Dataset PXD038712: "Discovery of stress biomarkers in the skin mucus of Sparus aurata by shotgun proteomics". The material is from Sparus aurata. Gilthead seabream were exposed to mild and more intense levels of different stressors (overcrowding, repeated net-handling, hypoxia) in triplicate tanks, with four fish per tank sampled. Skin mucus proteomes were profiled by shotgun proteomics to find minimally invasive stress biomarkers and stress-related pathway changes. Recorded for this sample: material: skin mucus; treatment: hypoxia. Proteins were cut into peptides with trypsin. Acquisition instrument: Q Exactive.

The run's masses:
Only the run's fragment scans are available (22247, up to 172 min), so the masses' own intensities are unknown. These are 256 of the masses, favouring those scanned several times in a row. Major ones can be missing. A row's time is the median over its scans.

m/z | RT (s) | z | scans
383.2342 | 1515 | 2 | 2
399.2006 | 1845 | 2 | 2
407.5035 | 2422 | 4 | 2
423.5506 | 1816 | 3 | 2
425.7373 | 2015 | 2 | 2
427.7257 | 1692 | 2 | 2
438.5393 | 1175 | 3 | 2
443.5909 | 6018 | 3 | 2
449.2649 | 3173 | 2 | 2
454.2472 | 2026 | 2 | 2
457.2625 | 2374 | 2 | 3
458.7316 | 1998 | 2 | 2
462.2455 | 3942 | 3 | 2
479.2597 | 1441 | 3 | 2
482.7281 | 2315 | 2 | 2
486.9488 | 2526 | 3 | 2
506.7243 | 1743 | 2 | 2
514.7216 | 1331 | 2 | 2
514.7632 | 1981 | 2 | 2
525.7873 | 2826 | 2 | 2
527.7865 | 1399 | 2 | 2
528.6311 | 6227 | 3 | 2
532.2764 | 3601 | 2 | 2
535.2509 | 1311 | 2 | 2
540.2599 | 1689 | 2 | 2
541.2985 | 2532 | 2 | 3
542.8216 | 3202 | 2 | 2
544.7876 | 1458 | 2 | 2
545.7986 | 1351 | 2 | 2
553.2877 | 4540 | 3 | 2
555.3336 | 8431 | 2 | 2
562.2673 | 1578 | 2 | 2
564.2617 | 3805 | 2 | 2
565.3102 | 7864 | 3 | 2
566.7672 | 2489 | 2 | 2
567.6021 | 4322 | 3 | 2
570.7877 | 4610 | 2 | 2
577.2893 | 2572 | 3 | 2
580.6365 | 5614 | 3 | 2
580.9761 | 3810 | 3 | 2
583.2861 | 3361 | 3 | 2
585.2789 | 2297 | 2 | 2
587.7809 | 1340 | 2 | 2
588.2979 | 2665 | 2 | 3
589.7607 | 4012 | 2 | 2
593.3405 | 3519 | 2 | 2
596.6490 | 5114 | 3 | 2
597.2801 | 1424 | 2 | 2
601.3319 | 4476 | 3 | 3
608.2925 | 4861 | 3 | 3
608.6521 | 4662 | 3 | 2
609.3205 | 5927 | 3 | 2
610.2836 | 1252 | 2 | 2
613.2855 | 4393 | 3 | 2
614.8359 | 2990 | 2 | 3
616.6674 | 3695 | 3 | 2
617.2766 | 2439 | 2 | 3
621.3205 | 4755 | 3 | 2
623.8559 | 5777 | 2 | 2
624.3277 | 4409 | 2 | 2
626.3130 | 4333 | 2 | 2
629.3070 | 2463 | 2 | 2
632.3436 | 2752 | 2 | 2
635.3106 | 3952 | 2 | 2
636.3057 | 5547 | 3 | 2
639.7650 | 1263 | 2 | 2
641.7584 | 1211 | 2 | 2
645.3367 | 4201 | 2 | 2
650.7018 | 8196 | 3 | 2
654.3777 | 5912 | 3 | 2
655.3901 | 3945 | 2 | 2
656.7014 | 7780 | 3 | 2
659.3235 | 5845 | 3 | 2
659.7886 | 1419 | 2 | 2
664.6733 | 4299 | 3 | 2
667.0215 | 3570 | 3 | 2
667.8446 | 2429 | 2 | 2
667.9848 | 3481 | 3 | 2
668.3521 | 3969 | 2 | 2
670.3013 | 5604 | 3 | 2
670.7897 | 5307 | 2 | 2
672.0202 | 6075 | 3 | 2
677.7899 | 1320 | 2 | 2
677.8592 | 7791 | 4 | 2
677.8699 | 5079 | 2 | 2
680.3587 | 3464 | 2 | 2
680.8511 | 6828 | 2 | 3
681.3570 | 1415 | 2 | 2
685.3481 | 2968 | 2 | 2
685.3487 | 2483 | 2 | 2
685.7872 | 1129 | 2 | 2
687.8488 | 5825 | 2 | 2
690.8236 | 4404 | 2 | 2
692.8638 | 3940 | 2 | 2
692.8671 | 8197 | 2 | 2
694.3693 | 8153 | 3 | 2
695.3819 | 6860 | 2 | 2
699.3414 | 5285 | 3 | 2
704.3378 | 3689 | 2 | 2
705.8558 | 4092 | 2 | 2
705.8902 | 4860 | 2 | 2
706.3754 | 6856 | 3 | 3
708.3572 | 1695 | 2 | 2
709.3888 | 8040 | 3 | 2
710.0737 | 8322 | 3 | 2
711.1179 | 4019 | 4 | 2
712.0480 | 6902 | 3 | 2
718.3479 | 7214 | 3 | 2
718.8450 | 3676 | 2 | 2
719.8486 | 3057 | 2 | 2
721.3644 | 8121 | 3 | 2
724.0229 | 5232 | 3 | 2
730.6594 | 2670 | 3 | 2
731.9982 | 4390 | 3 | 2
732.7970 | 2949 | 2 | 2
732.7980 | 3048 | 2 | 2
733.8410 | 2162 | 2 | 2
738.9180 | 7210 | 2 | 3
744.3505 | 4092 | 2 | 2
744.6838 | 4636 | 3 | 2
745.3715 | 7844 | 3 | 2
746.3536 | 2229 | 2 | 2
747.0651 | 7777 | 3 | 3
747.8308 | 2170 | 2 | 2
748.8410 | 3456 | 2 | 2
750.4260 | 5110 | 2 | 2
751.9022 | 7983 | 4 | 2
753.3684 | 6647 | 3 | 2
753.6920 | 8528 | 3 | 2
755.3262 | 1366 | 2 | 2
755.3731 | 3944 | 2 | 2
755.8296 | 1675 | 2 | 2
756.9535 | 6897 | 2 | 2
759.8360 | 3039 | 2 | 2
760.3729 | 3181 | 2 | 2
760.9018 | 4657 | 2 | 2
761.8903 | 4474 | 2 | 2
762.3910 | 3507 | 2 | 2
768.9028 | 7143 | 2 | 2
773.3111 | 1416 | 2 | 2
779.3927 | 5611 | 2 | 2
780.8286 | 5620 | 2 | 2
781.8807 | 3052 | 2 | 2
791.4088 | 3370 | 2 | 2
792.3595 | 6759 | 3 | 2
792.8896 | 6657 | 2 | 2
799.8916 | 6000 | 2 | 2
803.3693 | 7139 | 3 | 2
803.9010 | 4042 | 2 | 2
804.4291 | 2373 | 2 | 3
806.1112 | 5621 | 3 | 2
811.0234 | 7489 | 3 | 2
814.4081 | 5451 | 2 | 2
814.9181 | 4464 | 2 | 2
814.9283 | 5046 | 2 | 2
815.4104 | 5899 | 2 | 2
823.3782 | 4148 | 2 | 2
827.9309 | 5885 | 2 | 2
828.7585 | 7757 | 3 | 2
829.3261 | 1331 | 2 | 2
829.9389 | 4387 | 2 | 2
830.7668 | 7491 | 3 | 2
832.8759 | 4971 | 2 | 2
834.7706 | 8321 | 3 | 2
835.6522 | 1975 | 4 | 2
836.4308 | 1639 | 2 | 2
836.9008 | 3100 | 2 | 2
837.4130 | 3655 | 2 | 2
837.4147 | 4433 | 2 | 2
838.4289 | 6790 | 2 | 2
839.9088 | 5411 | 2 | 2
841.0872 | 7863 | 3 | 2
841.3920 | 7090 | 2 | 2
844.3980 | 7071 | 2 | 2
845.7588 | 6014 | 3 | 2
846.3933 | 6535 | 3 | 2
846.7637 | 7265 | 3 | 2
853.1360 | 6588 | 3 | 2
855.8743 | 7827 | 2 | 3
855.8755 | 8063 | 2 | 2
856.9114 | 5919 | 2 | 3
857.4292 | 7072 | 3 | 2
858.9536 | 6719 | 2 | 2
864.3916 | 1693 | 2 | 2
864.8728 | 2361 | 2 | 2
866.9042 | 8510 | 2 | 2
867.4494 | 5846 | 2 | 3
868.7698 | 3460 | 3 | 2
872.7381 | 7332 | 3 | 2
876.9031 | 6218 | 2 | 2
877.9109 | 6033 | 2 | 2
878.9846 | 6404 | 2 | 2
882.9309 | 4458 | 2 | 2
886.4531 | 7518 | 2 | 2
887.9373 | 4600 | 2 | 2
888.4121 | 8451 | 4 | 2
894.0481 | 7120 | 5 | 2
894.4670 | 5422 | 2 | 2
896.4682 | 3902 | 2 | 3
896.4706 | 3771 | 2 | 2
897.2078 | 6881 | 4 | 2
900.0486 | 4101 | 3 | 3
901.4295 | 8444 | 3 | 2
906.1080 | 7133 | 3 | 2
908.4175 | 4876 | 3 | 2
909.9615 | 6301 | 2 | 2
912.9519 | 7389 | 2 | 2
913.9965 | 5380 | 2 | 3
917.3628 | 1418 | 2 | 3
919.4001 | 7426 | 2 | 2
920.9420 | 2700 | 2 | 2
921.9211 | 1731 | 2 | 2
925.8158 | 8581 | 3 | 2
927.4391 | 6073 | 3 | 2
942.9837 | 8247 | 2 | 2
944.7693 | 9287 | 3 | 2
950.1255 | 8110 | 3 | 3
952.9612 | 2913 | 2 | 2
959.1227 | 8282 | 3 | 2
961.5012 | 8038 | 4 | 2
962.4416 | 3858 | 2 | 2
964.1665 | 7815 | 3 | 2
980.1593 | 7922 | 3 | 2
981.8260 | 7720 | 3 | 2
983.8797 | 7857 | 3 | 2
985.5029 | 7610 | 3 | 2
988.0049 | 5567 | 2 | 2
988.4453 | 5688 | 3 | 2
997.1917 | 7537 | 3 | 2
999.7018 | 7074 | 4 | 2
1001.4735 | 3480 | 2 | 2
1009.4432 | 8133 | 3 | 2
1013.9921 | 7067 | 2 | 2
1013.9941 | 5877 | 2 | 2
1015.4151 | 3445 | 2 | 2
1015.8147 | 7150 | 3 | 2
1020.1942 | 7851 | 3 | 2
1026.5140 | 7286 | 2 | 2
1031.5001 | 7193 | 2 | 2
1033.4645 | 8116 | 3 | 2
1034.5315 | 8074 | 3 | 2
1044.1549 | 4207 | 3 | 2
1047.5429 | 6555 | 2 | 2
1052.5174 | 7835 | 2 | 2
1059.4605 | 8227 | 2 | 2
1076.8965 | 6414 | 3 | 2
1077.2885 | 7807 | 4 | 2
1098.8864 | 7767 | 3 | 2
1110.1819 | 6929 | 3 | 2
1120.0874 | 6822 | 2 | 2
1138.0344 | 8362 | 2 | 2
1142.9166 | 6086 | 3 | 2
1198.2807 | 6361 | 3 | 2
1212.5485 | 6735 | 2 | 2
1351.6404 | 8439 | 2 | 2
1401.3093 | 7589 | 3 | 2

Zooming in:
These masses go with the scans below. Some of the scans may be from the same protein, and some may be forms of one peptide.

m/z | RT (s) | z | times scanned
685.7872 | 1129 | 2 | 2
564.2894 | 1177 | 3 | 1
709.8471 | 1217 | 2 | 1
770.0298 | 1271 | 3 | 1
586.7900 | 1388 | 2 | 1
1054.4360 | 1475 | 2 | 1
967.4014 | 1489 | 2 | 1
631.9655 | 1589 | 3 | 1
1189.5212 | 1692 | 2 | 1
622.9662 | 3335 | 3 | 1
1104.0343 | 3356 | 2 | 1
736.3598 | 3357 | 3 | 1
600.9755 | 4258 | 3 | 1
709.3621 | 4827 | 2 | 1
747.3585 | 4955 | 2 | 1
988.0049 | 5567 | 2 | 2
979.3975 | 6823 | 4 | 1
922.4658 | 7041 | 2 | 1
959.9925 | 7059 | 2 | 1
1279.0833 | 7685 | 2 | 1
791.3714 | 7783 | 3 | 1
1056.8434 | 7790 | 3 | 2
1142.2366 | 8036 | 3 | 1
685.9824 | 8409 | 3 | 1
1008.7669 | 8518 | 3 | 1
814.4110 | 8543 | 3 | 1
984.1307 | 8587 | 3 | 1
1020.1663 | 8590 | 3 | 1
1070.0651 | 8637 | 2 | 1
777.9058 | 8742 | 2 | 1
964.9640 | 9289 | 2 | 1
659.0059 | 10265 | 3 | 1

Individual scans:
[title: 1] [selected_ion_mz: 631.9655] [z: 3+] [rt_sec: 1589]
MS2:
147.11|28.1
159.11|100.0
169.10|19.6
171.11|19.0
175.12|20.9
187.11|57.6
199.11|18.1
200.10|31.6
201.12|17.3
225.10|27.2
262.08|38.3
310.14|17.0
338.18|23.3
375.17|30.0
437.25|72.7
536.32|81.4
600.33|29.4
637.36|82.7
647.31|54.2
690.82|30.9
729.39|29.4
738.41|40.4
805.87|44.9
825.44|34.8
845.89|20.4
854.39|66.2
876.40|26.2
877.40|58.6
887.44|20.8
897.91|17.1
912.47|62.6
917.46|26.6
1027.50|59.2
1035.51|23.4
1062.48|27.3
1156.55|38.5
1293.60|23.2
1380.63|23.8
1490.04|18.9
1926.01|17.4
Potential peptides:
#1 VSPTESHEDSSTTVVYR | confident
Protein: glutaminase (glsb, A0A671V2R4)
Identified fragments:
159.11: a2
169.10: b2-H2O
171.11: int(PT-CO)
175.12: y1
187.11: b2
199.11: int(PT)
201.12: int(TV)
225.10: int(SH)
338.18: y2
437.25: y3
536.32: y4
637.36: y5
647.31: y11 2+
690.82: y12 2+
738.41: y6
805.87: y14 2+
825.44: y7
854.39: y15 2+
897.91: y16 2+
912.47: y8
1027.50: y9
1156.55: y10
1293.60: y11
1380.63: y12

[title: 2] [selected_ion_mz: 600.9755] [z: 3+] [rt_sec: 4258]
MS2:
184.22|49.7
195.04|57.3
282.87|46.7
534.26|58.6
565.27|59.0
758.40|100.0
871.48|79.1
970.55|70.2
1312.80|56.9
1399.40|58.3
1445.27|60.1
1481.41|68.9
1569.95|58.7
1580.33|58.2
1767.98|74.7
Potential peptides:
#1 MQTDQQVVINC[+57.0215]PIVR | tentative
Protein: Vasodilator-stimulated phosphoprotein (vaspb, A0A671V2Q8), if the peptide is right
Identified fragments:
758.40: y6
871.48: y7
970.55: y8

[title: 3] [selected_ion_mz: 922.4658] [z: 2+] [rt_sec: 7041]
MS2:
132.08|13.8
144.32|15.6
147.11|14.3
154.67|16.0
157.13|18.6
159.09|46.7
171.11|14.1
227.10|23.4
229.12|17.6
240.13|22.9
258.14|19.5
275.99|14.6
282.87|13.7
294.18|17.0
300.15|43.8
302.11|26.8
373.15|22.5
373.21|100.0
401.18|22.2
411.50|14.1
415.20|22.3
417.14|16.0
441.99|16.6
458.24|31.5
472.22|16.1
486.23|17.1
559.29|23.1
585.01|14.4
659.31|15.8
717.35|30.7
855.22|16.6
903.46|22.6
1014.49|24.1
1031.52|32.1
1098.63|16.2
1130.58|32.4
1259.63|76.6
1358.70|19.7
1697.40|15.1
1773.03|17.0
Potential peptides:
#1 LADWVEVQSVSAWPEK | confident
Protein: Cytosolic non-specific dipeptidase (CNDP2, A0A671W6L7)
Identified fragments:
147.11: y1
157.13: a2
159.09: imm(W)
227.10: int(PE)
229.12: int(VE)
258.14: y2-H2O
300.15: b3
302.11: int(DW)
373.15: int(ADW)
373.21: y3
401.18: int(DWV)
415.20: int(WVE)
458.24: a4
472.22: int(ADWV)
486.23: b4
559.29: y4
717.35: y6
903.46: y8
1014.49: y9-NH3
1031.52: y9
1130.58: y10
1259.63: y11
1358.70: y12

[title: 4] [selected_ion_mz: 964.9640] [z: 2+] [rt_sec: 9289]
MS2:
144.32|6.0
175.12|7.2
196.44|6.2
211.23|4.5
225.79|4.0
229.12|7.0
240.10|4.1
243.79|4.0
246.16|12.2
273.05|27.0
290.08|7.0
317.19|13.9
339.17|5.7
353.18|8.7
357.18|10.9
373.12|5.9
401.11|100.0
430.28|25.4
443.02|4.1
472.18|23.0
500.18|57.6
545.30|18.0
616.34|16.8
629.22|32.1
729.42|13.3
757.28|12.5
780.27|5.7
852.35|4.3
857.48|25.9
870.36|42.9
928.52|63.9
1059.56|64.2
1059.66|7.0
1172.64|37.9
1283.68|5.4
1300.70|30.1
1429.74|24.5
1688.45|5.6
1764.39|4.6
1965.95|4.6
Potential peptides:
#1 C[+39.9949]EQVEQLMAQLADLAAR | leaning
Protein: Vinculin (VCL, A0A671YIS2), if the peptide is right
Identified fragments:
175.12: y1
229.12: int(VE)
246.16: y2
273.05: b2
317.19: y3
339.17: int(EQV-H2O)
357.18: int(EQV)
373.12: a3
401.11: b3
430.28: y4
472.18: a4
500.18: b4
545.30: y5
616.34: y6
629.22: b5
729.42: y7
757.28: b6
852.35: b7-H2O
857.48: y8
870.36: b7
928.52: y9
1059.56: y10
1172.64: y11
1283.68: y12-NH3
1300.70: y12
1429.74: y13

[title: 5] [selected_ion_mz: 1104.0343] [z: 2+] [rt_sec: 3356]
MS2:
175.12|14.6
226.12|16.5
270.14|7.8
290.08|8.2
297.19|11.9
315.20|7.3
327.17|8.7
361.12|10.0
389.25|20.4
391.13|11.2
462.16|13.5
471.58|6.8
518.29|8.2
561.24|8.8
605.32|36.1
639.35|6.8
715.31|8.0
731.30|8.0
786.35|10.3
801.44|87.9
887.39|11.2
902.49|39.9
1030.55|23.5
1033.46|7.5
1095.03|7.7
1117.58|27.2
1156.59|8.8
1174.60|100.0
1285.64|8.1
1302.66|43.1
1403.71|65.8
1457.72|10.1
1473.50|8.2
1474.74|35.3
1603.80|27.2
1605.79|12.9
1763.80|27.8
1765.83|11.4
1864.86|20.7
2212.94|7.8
Potential peptides:
#1 VGSVTC[+57.0215]EATQGSQTPVSETLR | confident
Protein: Ig-like domain-containing protein (A0A671TI55)
Identified fragments:
175.12: y1
226.12: b3-H2O
290.08: int(C[+57.0215]E)
327.17: int(QTP)
361.12: int(C[+57.0215]EA)
389.25: y3
391.13: int(TC[+57.0215]E)
462.16: int(TC[+57.0215]EA)
518.29: y4
605.32: y5
715.31: b7-H2O
786.35: b8-H2O
801.44: y7
887.39: b9-H2O
902.49: y8
1030.55: y9
1033.46: b10
1095.03: parent-H2O 2+
1117.58: y10
1156.59: y11-H2O
1174.60: y11
1285.64: y12-NH3
1302.66: y12
1403.71: y13
1457.72: y14-NH3
1474.74: y14
1603.80: y15
1763.80: y16
1864.86: y17

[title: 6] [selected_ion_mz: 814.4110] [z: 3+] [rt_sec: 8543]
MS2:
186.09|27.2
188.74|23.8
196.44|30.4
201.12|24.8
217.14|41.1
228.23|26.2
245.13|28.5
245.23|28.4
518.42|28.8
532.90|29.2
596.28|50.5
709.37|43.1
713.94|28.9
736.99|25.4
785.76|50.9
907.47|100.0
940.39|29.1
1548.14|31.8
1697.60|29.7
Potential peptides:
#1 MLDFSGLSNLQVTQPTIGMNFK | tentative
Protein: a variant or close relative of Small ribosomal subunit protein eS17 (RPS17, A0A671TLV1), if the peptide is right
Identified fragments:
217.14: a2
245.13: b2
596.28: y5
709.37: y6
907.47: y8

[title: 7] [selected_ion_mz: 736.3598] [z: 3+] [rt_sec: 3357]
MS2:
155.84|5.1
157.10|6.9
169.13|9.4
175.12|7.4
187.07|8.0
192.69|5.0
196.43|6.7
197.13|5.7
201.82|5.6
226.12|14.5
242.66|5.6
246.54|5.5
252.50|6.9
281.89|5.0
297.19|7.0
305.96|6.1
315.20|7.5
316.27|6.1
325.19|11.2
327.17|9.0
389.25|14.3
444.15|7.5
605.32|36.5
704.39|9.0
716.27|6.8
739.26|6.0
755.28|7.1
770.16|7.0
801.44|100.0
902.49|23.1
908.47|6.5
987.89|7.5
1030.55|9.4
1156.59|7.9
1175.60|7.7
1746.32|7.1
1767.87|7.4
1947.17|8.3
The same neutral mass as scan 5, in a different charge state and at about the same time. Recurring here: scan 5's y1, y3, y5, y7, y8 and y9.
Potential peptides:
#1 VGSVTC[+57.0215]EATQGSQTPVSETLR | fairly confident
Protein: Ig-like domain-containing protein (A0A671TI55)
Identified fragments:
157.10: b2
169.13: int(PV-CO)
175.12: y1
197.13: int(PV)
226.12: b3-H2O
325.19: b4-H2O
327.17: int(QTP)
389.25: y3
605.32: y5
704.39: y6
801.44: y7
902.49: y8
1030.55: y9
1156.59: y11-H2O

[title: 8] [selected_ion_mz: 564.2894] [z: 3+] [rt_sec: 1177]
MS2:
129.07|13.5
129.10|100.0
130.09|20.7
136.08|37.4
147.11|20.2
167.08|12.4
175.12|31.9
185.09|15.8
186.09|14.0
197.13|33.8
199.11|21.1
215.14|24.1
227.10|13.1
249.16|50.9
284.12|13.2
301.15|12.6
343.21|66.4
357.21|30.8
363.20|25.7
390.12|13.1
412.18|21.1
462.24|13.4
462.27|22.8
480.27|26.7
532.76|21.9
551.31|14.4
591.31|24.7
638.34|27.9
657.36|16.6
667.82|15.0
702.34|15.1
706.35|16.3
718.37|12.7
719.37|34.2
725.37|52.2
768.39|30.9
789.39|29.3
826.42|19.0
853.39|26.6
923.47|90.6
Potential peptides:
#1 KIDPEGQPTSSAHPAR | confident
Protein: H/ACA ribonucleoprotein complex subunit 3 (NOP10, A0A671W3M4)
Identified fragments:
175.12: y1
284.12: int(PEG)
343.21: y3
357.21: b3
412.18: int(PEGQ)
462.24: y9 2+
480.27: y4
551.31: y5
638.34: y6
667.82: y13 2+
725.37: y7
768.39: b7
826.42: y8
923.47: y9

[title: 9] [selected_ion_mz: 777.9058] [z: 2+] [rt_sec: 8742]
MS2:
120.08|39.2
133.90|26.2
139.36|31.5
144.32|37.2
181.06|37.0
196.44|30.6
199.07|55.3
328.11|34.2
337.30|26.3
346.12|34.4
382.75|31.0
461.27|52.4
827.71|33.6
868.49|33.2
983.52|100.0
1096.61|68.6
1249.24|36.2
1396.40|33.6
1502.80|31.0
Potential peptides:
#1 ESEIIDFFLGSGLK | fairly confident
Protein: Small ribosomal subunit protein uS5 (RPS2, A0A671Y3F5)
Identified fragments:
120.08: imm(F)
199.07: b2-H2O
328.11: b3-H2O
346.12: b3
461.27: y5
868.49: y8
983.52: y9
1096.61: y10

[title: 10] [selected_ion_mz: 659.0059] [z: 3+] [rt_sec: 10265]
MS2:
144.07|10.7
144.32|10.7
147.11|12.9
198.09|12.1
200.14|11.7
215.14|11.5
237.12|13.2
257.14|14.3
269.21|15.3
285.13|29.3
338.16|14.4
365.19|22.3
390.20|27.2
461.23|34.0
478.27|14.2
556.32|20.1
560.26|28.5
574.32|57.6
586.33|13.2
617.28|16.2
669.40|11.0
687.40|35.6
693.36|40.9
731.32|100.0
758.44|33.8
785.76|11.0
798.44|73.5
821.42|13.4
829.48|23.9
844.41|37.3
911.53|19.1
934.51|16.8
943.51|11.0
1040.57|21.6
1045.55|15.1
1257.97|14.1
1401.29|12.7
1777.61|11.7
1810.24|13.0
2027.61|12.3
Potential peptides:
#1 HFAGFGNISTNAAIIANEK | confident
Protein: Ba1 globin, like (HBE1, A0A671UR14)
Identified fragments:
147.11: y1
257.14: a2
285.13: b2
338.16: b3-H2O
390.20: y3
461.23: y4
560.26: b5
574.32: y5
617.28: b6
687.40: y6
731.32: b7
758.44: y7
829.48: y8
844.41: b8
943.51: y9

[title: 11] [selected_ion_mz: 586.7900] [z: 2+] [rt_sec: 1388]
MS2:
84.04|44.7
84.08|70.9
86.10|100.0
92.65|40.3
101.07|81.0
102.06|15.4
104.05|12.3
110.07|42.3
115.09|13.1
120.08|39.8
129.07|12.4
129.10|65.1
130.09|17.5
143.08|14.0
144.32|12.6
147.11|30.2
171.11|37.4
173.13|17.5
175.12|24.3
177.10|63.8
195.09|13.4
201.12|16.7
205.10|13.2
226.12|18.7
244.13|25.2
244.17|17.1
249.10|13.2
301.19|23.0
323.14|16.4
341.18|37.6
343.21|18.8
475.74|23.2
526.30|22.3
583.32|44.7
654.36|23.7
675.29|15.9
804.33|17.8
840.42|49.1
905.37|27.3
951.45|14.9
Potential peptides:
#1 GFQGEAGPQGPK | confident
Protein: Collagen type X alpha 1 chain (COL10A1, A0A671UA89)
Identified fragments:
84.04: imm(E-H2O)
84.08: imm(K-NH3)
101.07: imm(Q)
102.06: imm(E)
120.08: imm(F)
129.10: y1-H2O
130.09: y1-NH3
147.11: y1
177.10: a2
205.10: b2
226.12: int(AGP)
244.17: y2
301.19: y3
475.74: y10-H2O 2+
526.30: y5
583.32: y6
654.36: y7
840.42: y9
951.45: y10-NH3

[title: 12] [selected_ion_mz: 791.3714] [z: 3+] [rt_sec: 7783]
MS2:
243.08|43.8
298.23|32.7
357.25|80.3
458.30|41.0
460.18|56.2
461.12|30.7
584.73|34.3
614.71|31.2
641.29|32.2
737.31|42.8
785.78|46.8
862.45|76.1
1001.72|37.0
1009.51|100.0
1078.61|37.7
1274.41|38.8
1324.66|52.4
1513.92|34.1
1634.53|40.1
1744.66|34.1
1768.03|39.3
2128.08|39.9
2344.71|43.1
Potential peptides:
#1 MQEAMTQEVSDIFSDTTTPIK | fairly confident
Protein: Vinculin (VCL, A0A671YIS2)
Identified fragments:
243.08: b2-NH3
357.25: y3
458.30: y4
460.18: b4
862.45: y8
1009.51: y9
1324.66: y12

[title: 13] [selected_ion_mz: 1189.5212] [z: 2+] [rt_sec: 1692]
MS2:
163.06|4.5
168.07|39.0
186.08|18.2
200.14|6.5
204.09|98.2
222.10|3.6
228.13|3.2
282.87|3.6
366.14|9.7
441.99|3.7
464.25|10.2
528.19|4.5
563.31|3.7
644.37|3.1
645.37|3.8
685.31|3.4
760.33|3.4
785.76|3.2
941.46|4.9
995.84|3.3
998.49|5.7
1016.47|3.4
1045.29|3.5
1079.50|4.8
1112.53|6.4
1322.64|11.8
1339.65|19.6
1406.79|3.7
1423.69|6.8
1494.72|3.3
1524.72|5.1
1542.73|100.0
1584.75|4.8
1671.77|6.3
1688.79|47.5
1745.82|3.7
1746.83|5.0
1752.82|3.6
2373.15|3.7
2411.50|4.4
Potential peptides:
#1 NIN[+1038.3751]GTNYVSTTR | fairly confident
Protein: Cathepsin Z (CTSZ, A0A671YI65)
Identified fragments:
168.07: HexNAc-2H2O oxonium
186.08: HexNAc-H2O oxonium
200.14: a2
204.09: HexNAc oxonium
228.13: b2
366.14: HexHexNAc oxonium
464.25: y4
528.19: Hex2HexNAc oxonium
563.31: y5
760.33: b7-NH3
941.46: y8
998.49: y9
1112.53: y10
1339.65: Y0
1542.73: Y1
1688.79: Y1+Fuc
1745.82: Y2
1746.83: Y2 13C

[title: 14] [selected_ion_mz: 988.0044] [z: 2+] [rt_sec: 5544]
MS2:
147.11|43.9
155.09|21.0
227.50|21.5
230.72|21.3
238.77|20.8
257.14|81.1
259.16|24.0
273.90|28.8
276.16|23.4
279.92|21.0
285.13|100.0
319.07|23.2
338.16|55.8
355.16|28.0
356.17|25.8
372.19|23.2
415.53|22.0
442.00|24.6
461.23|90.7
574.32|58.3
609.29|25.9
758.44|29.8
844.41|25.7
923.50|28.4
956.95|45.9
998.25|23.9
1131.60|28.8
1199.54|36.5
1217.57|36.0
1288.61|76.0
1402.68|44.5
The same neutral mass as scan 10, in a different charge state, but 79 min earlier. Shared peaks include that scan's b2, b8, y1, y4, y5 and y7.
Potential peptides:
#1 HFAGFGNISTNAAIIANEK | confident
Protein: Ba1 globin, like (HBE1, A0A671UR14)
Identified fragments:
147.11: y1
257.14: a2
276.16: y2
285.13: b2
338.16: b3-H2O
356.17: b3
372.19: y3-H2O
461.23: y4
574.32: y5
609.29: b12 2+
758.44: y7
844.41: b8
1131.60: y11
1217.57: b12
1288.61: b13

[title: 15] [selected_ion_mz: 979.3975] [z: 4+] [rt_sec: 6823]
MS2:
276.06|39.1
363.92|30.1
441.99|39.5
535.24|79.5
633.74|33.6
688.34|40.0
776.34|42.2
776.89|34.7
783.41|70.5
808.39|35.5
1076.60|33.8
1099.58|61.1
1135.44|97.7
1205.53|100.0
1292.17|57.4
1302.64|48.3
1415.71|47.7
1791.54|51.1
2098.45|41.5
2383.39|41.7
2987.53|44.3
Potential peptides:
#1 TPTIC[+57.0215]PLFC[+57.0215]DYYNPDGEC[+57.0215]EWHYESC[+57.0215]GKPC[+57.0215]MK | tentative
Protein: VWFD domain-containing protein (A0A671WTC0), if the peptide is right
Identified fragments:
535.24: y4
783.41: b7
1135.44: y18 2+
1205.53: b10

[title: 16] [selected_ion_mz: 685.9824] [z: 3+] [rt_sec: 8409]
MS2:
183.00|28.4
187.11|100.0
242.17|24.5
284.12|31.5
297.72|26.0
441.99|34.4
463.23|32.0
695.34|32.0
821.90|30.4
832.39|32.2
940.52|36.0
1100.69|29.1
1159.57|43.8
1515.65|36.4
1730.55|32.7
Potential peptides:
#1 DVSAETMYDVLHDIEYR | tentative
Protein: START domain-containing protein 10 (STARD10, A0A671VT45), if the peptide is right
Identified fragments:
187.11: a2
284.12: b3-H2O
695.34: y5
832.39: y6
1159.57: y9

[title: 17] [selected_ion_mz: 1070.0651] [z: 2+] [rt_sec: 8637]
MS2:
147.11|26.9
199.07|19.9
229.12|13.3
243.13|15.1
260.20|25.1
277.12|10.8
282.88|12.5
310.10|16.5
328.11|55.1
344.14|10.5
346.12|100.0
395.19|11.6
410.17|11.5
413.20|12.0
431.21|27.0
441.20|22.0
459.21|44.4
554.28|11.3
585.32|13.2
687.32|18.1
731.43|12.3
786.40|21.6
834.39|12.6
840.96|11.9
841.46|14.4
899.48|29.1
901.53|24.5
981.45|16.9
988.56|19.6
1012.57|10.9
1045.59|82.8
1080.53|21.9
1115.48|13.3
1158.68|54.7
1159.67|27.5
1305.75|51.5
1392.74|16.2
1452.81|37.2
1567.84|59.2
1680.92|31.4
Compared with scan 9, the neutral mass is about 584.32 Da heavier. Recurring here: scan 9's b3. Moved by the same mass: that scan's y5 to 1045.59 (y10 here), y8 to 1452.81 (y13 here), y9 to 1567.84 (y14 here), y10 to 1680.92 (y15 here).
Potential peptides:
#1 ESEIIDFFLGSGLKDEVLK | confident
Protein: Small ribosomal subunit protein uS5 (RPS2, A0A671Y3F5)
Identified fragments:
147.11: y1
199.07: b2-H2O
229.12: int(ID)
243.13: int(EI)
260.20: y2
328.11: b3-H2O
344.14: int(DEV)
346.12: b3
410.17: int(DFF)
431.21: a4
441.20: b4-H2O
459.21: b4
554.28: b5-H2O
585.32: y5-H2O
687.32: b6
731.43: y6
834.39: b7
840.96: y15 2+
841.46: y15 2+ 13C
901.53: y8
981.45: b8
988.56: y9
1045.59: y10
1158.68: y11
1305.75: y12
1452.81: y13
1567.84: y14
1680.92: y15

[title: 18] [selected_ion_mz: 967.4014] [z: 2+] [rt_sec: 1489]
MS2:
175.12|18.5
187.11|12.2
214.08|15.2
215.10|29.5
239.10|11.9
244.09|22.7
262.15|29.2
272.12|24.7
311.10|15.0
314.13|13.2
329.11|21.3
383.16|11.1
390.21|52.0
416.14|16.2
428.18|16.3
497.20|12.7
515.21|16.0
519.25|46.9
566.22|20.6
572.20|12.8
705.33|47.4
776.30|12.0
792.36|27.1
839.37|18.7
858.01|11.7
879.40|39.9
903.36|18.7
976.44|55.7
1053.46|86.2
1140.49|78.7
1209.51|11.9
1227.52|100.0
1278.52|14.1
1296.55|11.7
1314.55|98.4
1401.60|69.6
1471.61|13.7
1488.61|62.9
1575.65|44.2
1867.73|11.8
Potential peptides:
#1 VDGSSSSSSSSSSSWEQSR | confident
Protein: a variant or close relative of Ig-like domain-containing protein (A0A671TI55)
Identified fragments:
175.12: y1
187.11: a2
215.10: b2
262.15: y2
272.12: b3
390.21: y3
428.18: b5-H2O
515.21: b6-H2O
519.25: y4
705.33: y5
776.30: b9-H2O
792.36: y6
879.40: y7
1053.46: y9
1140.49: y10
1209.51: y11-H2O
1227.52: y11
1296.55: y12-H2O
1314.55: y12
1401.60: y13
1488.61: y14
1575.65: y15

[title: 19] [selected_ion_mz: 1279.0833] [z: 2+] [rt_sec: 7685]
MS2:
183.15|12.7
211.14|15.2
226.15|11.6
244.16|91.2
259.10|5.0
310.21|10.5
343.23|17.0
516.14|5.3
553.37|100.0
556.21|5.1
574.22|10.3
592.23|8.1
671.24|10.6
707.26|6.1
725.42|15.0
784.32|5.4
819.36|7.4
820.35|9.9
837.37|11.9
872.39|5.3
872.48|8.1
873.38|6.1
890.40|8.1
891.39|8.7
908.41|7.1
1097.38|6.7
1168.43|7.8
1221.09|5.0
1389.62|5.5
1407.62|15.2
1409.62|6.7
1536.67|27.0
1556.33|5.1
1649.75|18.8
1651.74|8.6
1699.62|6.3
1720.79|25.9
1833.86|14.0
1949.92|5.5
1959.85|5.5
Potential peptides:
#1 GGSGSTYNLALEEDC[+57.0215]MFGDPIVPK | fairly confident
Protein: Cathepsin Z (CTSZ, A0A671YI65)
Identified fragments:
183.15: int(PI-CO)
211.14: int(PI)
226.15: y2-H2O
244.16: y2
259.10: b4
310.21: int(PIV)
343.23: y3
553.37: y5
592.23: b7-H2O
707.26: b8-NH3
725.42: y7
819.36: b9-H2O
820.35: b9-NH3
837.37: b9
872.48: y8
890.40: b10-H2O
891.39: b10-NH3
908.41: b10
1389.62: y12-H2O
1407.62: y12
1536.67: y13
1649.75: y14
1720.79: y15
1833.86: y16

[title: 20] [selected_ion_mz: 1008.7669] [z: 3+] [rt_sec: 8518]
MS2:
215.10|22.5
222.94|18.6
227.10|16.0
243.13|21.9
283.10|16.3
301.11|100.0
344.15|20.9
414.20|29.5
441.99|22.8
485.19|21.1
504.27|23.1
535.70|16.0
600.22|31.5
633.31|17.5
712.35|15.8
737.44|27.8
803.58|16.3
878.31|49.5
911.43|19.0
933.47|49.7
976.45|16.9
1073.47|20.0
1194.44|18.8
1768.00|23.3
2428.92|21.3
Potential peptides:
#1 DGQLPEEEDYDLSDVDLDDDLEKDEL | tentative
Protein: Protein disulfide-isomerase A6 (PDIA6, A0A671WDS1), if the peptide is right
Identified fragments:
243.13: y2-H2O
283.10: b3-H2O
301.11: b3
344.15: int(DLD)
414.20: b4
485.19: int(PEEE)
504.27: y4
600.22: int(PEEED)
633.31: y5
976.45: y8
1073.47: y9-H2O

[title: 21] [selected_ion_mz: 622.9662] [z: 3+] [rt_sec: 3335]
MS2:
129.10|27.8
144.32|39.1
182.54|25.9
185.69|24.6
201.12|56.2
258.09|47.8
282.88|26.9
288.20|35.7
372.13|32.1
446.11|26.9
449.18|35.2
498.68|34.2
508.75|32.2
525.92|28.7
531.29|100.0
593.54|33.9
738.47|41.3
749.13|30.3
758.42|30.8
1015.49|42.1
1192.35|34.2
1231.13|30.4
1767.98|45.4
Potential peptides:
#1 KSDDSNAADIGVYQDIR | tentative
Protein: Protein kinase C (PRKCD, A0A671V8W0), if the peptide is right
Identified fragments:
288.20: y2
531.29: y4

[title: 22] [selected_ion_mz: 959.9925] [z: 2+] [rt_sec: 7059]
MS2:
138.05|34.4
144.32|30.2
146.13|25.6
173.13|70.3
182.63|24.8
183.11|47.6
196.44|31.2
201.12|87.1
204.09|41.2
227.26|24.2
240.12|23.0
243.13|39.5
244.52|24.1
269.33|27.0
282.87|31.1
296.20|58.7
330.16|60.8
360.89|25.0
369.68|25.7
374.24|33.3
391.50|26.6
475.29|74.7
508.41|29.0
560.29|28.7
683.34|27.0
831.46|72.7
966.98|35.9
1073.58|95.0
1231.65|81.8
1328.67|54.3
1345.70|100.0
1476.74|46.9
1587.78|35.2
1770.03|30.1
Potential peptides:
#1 ISIEMNGTLEDQLTNLK | confident
Protein: Actinin alpha 4 (ACTN4, A0A671WKF9)
Identified fragments:
173.13: a2
183.11: b2-H2O
201.12: b2
243.13: int(IE)
296.20: b3-H2O
330.16: int(SIE)
374.24: y3
475.29: y4
831.46: y7
1073.58: y9
1231.65: y11
1328.67: y12-NH3
1345.70: y12
1476.74: y13

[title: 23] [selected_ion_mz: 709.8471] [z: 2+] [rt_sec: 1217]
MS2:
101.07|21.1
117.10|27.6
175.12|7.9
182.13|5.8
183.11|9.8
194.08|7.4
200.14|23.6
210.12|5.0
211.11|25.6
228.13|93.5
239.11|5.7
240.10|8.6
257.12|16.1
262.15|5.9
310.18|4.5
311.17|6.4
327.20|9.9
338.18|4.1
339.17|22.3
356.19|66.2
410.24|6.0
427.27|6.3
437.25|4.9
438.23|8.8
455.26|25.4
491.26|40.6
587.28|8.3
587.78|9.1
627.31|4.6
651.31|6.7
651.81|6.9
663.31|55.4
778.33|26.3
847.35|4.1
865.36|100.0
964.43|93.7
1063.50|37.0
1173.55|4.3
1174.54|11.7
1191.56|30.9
Potential peptides:
#1 VQQVVSDGDTQSR | confident
Protein: RRM domain-containing protein (LOC115591047, A0A671TNQ9)
Identified fragments:
101.07: imm(Q)
175.12: y1
200.14: a2
210.12: b2-H2O
211.11: b2-NH3
228.13: b2
257.12: int(QQ)
262.15: y2
327.20: int(QVV)
338.18: b3-H2O
339.17: b3-NH3
356.19: b3
427.27: a4
437.25: b4-H2O
438.23: b4-NH3
455.26: b4
491.26: y4
587.28: y11-H2O 2+
587.78: y11-H2O 2+ 13C
651.31: y12-H2O 2+
651.81: y12-H2O 2+ 13C
663.31: y6
778.33: y7
847.35: y8-H2O
865.36: y8
964.43: y9
1063.50: y10
1173.55: y11-H2O
1174.54: y11-NH3
1191.56: y11

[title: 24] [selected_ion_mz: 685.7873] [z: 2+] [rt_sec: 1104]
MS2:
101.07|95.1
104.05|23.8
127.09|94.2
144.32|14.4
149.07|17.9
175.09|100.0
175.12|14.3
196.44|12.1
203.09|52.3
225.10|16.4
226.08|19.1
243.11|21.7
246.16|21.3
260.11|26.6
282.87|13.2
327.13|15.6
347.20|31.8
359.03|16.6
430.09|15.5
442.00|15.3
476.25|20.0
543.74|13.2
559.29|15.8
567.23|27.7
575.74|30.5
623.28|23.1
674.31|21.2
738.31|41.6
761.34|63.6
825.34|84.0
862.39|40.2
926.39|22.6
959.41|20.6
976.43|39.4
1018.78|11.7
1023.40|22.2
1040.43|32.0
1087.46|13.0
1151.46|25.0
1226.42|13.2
Potential peptides:
#1 AMQNTSDM[+15.9949]ETAR | confident
Protein: Junction plakoglobin a (JUP, A0A671TTF4)
Identified fragments:
101.07: imm(Q)
104.05: imm(M)
175.09: a2
175.12: y1
203.09: b2
243.11: int(QN)
246.16: y2
260.11: int(MQ)
347.20: y3
476.25: y4
559.29: y5-CH4SO
575.74: y10-H2O 2+
623.28: y5
674.31: y6-CH4SO
738.31: y6
761.34: y7-CH4SO
825.34: y7
862.39: y8-CH4SO
926.39: y8
976.43: y9-CH4SO
1023.40: y9-NH3
1040.43: y9
1151.46: y10-NH3

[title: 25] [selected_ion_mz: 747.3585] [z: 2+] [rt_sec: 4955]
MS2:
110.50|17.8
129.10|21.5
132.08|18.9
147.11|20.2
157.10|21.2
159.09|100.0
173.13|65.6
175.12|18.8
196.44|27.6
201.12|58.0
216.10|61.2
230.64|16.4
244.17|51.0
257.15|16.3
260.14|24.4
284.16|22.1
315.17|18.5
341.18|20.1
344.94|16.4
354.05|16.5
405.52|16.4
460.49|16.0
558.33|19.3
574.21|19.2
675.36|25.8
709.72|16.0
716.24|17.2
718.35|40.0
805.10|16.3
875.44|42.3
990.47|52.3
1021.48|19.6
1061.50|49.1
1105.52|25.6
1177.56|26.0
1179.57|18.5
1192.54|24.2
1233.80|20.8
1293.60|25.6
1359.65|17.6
Potential peptides:
#1 SLTMADAELNC[+57.0215]IR | confident
Protein: Galactose-specific lectin nattectin-like (LOC115584950, A0A671U3W7)
Identified fragments:
173.13: a2
175.12: y1
201.12: b2
284.16: b3-H2O
675.36: y5
875.44: y7
990.47: y8
1061.50: y9
1192.54: y10
1293.60: y11

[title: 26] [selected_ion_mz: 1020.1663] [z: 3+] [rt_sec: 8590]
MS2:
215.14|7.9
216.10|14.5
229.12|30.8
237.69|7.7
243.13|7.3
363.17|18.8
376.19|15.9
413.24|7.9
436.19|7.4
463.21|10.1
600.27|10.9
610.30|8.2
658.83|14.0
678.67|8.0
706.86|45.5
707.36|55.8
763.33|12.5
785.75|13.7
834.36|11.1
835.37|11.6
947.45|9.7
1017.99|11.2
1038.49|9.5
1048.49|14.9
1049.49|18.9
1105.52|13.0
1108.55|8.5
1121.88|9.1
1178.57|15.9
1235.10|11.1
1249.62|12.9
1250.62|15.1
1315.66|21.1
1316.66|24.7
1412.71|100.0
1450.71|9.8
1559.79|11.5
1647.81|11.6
Potential peptides:
#1 DIFSQYASLTGTQSFPPLSALAYHQC[+57.0215]R | fairly confident
Protein: Neutral alpha-glucosidase AB (GANAB, A0A671WPC5)
Identified fragments:
215.14: int(LT)
216.10: int(SQ)
229.12: b2
363.17: int(FSQ)
376.19: b3
463.21: y3
600.27: y4
706.86: y12 2+
707.36: y12 2+ 13C
763.33: y5
834.36: y6
835.37: y6 13C
947.45: y7
1105.52: y9
1108.55: b10-H2O
1315.66: y11
1316.66: y11 13C
1412.71: y12
1559.79: y13

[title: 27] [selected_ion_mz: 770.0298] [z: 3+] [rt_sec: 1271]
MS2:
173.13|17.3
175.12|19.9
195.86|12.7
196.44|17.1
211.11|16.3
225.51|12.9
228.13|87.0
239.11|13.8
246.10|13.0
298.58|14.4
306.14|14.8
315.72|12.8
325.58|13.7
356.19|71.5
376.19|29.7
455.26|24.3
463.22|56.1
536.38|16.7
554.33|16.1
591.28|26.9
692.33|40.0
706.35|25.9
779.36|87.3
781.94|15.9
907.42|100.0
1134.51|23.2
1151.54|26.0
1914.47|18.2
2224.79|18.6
Relative to scan 23, this peptide measures about 889.39 Da heavier. The peaks in common include that scan's b2, b3, b4 and y1. Moved by the same mass: that scan's y2 to 1151.54 (y10 here).
Potential peptides:
#1 VQQVVSDGDTQSRQ[+0.9840]STQSSNR | leaning
#2 VQQVVSDGDTQ[+0.9840]SRQSTQSSNR | doubtful
Protein: RRM domain-containing protein (LOC115591047, A0A671TNQ9)
Identified fragments for the first candidate:
175.12: y1
211.11: b2-NH3
228.13: b2
356.19: b3
376.19: y3
455.26: b4
463.22: y4
554.33: b5
591.28: y5
692.33: y6
779.36: y7
1134.51: y10-NH3
1151.54: y10

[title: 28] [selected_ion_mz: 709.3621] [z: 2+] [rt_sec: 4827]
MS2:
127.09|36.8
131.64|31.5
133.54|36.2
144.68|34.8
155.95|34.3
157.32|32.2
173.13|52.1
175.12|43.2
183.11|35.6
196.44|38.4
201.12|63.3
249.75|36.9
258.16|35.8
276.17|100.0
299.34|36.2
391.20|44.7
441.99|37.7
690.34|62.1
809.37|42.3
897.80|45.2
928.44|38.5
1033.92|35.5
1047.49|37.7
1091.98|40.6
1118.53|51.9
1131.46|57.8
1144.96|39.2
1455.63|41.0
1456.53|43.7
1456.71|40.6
Potential peptides:
#1 VTVADELALDDTR | confident
Protein: Spliceosome associated factor 1, recruiter of U4/U6.U5 tri-snRNP (sart1, A0A671YAQ5)
Identified fragments:
173.13: a2
175.12: y1
183.11: b2-H2O
201.12: b2
276.17: y2
391.20: y3
690.34: y6
1047.49: y9
1118.53: y10

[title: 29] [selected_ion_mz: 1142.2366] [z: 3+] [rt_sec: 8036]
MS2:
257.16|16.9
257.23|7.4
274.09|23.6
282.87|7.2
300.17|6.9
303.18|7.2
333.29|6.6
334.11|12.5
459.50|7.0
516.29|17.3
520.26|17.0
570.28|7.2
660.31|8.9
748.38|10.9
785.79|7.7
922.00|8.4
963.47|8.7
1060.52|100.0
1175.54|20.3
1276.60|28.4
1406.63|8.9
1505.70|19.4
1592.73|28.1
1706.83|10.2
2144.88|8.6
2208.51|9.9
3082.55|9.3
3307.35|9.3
Potential peptides:
#1 VRAAMFPETLETGTTILSTQTDPSQMTNVQR picked at isotope +1 | fairly confident
Protein: Junction plakoglobin a (JUP, A0A671TTF4)
Identified fragments:
300.17: y5-H2O 2+
303.18: y2
516.29: y4
570.28: int(PETLE)
748.38: y6
963.47: y8
1060.52: y9
1175.54: y10
1276.60: y11
1505.70: y13
1592.73: y14

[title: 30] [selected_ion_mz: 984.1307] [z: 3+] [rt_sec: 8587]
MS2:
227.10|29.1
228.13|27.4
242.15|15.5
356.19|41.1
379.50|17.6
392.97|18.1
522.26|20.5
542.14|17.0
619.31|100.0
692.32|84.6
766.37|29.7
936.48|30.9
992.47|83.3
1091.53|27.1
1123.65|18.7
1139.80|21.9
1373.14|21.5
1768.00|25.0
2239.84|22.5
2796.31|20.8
Potential peptides:
#1 NIQVDESNC[+57.0215]MAWQGIIVPEFPPYDK | fairly confident
Protein: E2 ubiquitin-conjugating enzyme (ube2l3a, A0A671TQB6)
Identified fragments:
227.10: int(PE)
228.13: b2
242.15: int(IQ)
356.19: b3
522.26: y4
619.31: y5
766.37: y6
992.47: y8
1091.53: y9

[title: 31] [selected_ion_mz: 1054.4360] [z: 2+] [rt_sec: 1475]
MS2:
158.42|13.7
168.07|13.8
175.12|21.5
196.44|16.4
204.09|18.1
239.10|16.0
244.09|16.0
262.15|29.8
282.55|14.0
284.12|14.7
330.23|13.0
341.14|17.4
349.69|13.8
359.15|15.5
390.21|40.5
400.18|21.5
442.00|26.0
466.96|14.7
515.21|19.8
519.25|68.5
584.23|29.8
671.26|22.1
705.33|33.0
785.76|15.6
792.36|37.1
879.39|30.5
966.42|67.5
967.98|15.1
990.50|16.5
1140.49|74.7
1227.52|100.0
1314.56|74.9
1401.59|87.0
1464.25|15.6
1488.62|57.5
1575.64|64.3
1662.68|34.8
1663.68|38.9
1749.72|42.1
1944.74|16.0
Potential peptides:
#1 VDGSSSSSSSSSSSSSWEQSR | confident
Protein: a variant or close relative of Ig-like domain-containing protein (A0A671TI55)
Identified fragments:
175.12: y1
262.15: y2
341.14: b4-H2O
359.15: b4
390.21: y3
515.21: b6-H2O
519.25: y4
705.33: y5
792.36: y6
879.39: y7
966.42: y8
1140.49: y10
1227.52: y11
1314.56: y12
1401.59: y13
1488.62: y14
1575.64: y15
1662.68: y16
1663.68: y16 13C
1749.72: y17

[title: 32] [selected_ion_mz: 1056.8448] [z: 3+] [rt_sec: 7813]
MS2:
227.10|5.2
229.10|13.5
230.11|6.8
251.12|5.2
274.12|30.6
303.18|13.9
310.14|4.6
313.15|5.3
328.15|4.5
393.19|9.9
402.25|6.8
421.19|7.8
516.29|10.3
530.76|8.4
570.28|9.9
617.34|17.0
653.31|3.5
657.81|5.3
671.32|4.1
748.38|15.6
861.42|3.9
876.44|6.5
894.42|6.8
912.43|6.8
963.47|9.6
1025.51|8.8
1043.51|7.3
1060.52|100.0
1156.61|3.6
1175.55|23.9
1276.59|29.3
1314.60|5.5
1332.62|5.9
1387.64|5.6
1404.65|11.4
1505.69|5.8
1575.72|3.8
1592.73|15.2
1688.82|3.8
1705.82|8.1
Potential peptides:
#1 AAMFPETLETGTTILSTQTDPSQMTNVQR | confident
Protein: Junction plakoglobin a (JUP, A0A671TTF4)
Identified fragments:
227.10: int(PE)
230.11: int(TQ)
274.12: b3
303.18: y2
310.14: int(PET-H2O)
313.15: int(PSQ)
328.15: int(PET)
393.19: a4
402.25: y3
421.19: b4
516.29: y4
530.76: y9 2+
570.28: int(PETLE)
617.34: y5
671.32: int(PETLET)
748.38: y6
861.42: b8
876.44: y7
963.47: y8
1060.52: y9
1175.55: y10
1276.59: y11
1332.62: b13-H2O
1387.64: y12-NH3
1404.65: y12
1505.69: y13
1592.73: y14
1705.82: y15

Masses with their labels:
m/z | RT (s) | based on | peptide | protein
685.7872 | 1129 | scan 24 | AMQNTSDM[+15.9949]ETAR | JUP
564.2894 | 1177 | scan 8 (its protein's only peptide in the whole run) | KIDPEGQPTSSAHPAR | NOP10 (rests on one peptide)
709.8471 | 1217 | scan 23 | VQQVVSDGDTQSR | RRM domain-containing protein (A0A671TNQ9)
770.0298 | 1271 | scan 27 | VQQVVSDGDTQSRQ[+0.9840]STQSSNR (uncertain) | RRM domain-containing protein (A0A671TNQ9)
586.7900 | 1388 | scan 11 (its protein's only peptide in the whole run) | GFQGEAGPQGPK | COL10A1 (rests on one peptide)
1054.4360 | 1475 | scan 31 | VDGSSSSSSSSSSSSSWEQSR | a variant or close relative of Ig-like domain-containing protein (A0A671TI55)
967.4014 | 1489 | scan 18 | VDGSSSSSSSSSSSWEQSR | a variant or close relative of Ig-like domain-containing protein (A0A671TI55)
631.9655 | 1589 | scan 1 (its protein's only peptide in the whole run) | VSPTESHEDSSTTVVYR | glsb (rests on one peptide)
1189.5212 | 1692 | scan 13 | NIN[+1038.3751]GTNYVSTTR | CTSZ
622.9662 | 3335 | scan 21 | KSDDSNAADIGVYQDIR (uncertain) | PRKCD, if the peptide is right
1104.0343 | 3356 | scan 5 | VGSVTC[+57.0215]EATQGSQTPVSETLR | Ig-like domain-containing protein (A0A671TI55)
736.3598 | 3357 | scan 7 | VGSVTC[+57.0215]EATQGSQTPVSETLR | Ig-like domain-containing protein (A0A671TI55)
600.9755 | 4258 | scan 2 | MQTDQQVVINC[+57.0215]PIVR (uncertain) | vaspb, if the peptide is right
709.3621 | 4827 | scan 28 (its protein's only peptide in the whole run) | VTVADELALDDTR | sart1 (rests on one peptide)
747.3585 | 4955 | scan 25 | SLTMADAELNC[+57.0215]IR | Galactose-specific lectin nattectin-like (A0A671U3W7)
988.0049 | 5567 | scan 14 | HFAGFGNISTNAAIIANEK | HBE1
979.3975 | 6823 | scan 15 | TPTIC[+57.0215]PLFC[+57.0215]DYYNPDGEC[+57.0215]EWHYESC[+57.0215]GKPC[+57.0215]MK (uncertain) | VWFD domain-containing protein (A0A671WTC0), if the peptide is right
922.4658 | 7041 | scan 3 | LADWVEVQSVSAWPEK | CNDP2
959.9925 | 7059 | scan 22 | ISIEMNGTLEDQLTNLK | ACTN4
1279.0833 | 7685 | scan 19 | GGSGSTYNLALEEDC[+57.0215]MFGDPIVPK | CTSZ
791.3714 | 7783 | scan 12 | MQEAMTQEVSDIFSDTTTPIK | VCL
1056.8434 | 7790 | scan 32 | AAMFPETLETGTTILSTQTDPSQMTNVQR | JUP
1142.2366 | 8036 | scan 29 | VRAAMFPETLETGTTILSTQTDPSQMTNVQR picked at isotope +1 | JUP
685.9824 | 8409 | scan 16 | DVSAETMYDVLHDIEYR (uncertain) | STARD10, if the peptide is right
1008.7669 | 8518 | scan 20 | DGQLPEEEDYDLSDVDLDDDLEKDEL (uncertain) | PDIA6, if the peptide is right
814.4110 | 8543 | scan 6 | MLDFSGLSNLQVTQPTIGMNFK (uncertain) | a variant or close relative of RPS17, if the peptide is right
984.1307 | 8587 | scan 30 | NIQVDESNC[+57.0215]MAWQGIIVPEFPPYDK | ube2l3a
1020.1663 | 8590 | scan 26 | DIFSQYASLTGTQSFPPLSALAYHQC[+57.0215]R | GANAB
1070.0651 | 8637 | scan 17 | ESEIIDFFLGSGLKDEVLK | RPS2
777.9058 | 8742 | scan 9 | ESEIIDFFLGSGLK | RPS2
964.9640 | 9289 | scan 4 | C[+39.9949]EQVEQLMAQLADLAAR (uncertain) | VCL, if the peptide is right
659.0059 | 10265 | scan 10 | HFAGFGNISTNAAIIANEK | HBE1

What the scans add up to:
- Scans 5, 7, 18 and 31: 3 peptides of Ig-like domain-containing protein (A0A671TI55) or of its close relatives.
- Scans 9 and 17: 2 peptides of Small ribosomal subunit protein uS5 (RPS2, A0A671Y3F5). These scans cover residues 299-317 of its 503 residues.
- Scans 13 and 19: 2 peptides of Cathepsin Z (CTSZ, A0A671YI65). These scans cover residues 81-92 and 293-316 of its 319 residues.
- Scans 23 and 27: 2 peptides of RRM domain-containing protein (LOC115591047, A0A671TNQ9). These scans cover residues 173-193 of its 264 residues.
- Scans 24, 29 and 32: 3 peptides of Junction plakoglobin a (JUP, A0A671TTF4). These scans cover residues 72-102 and 179-190 of its 724 residues.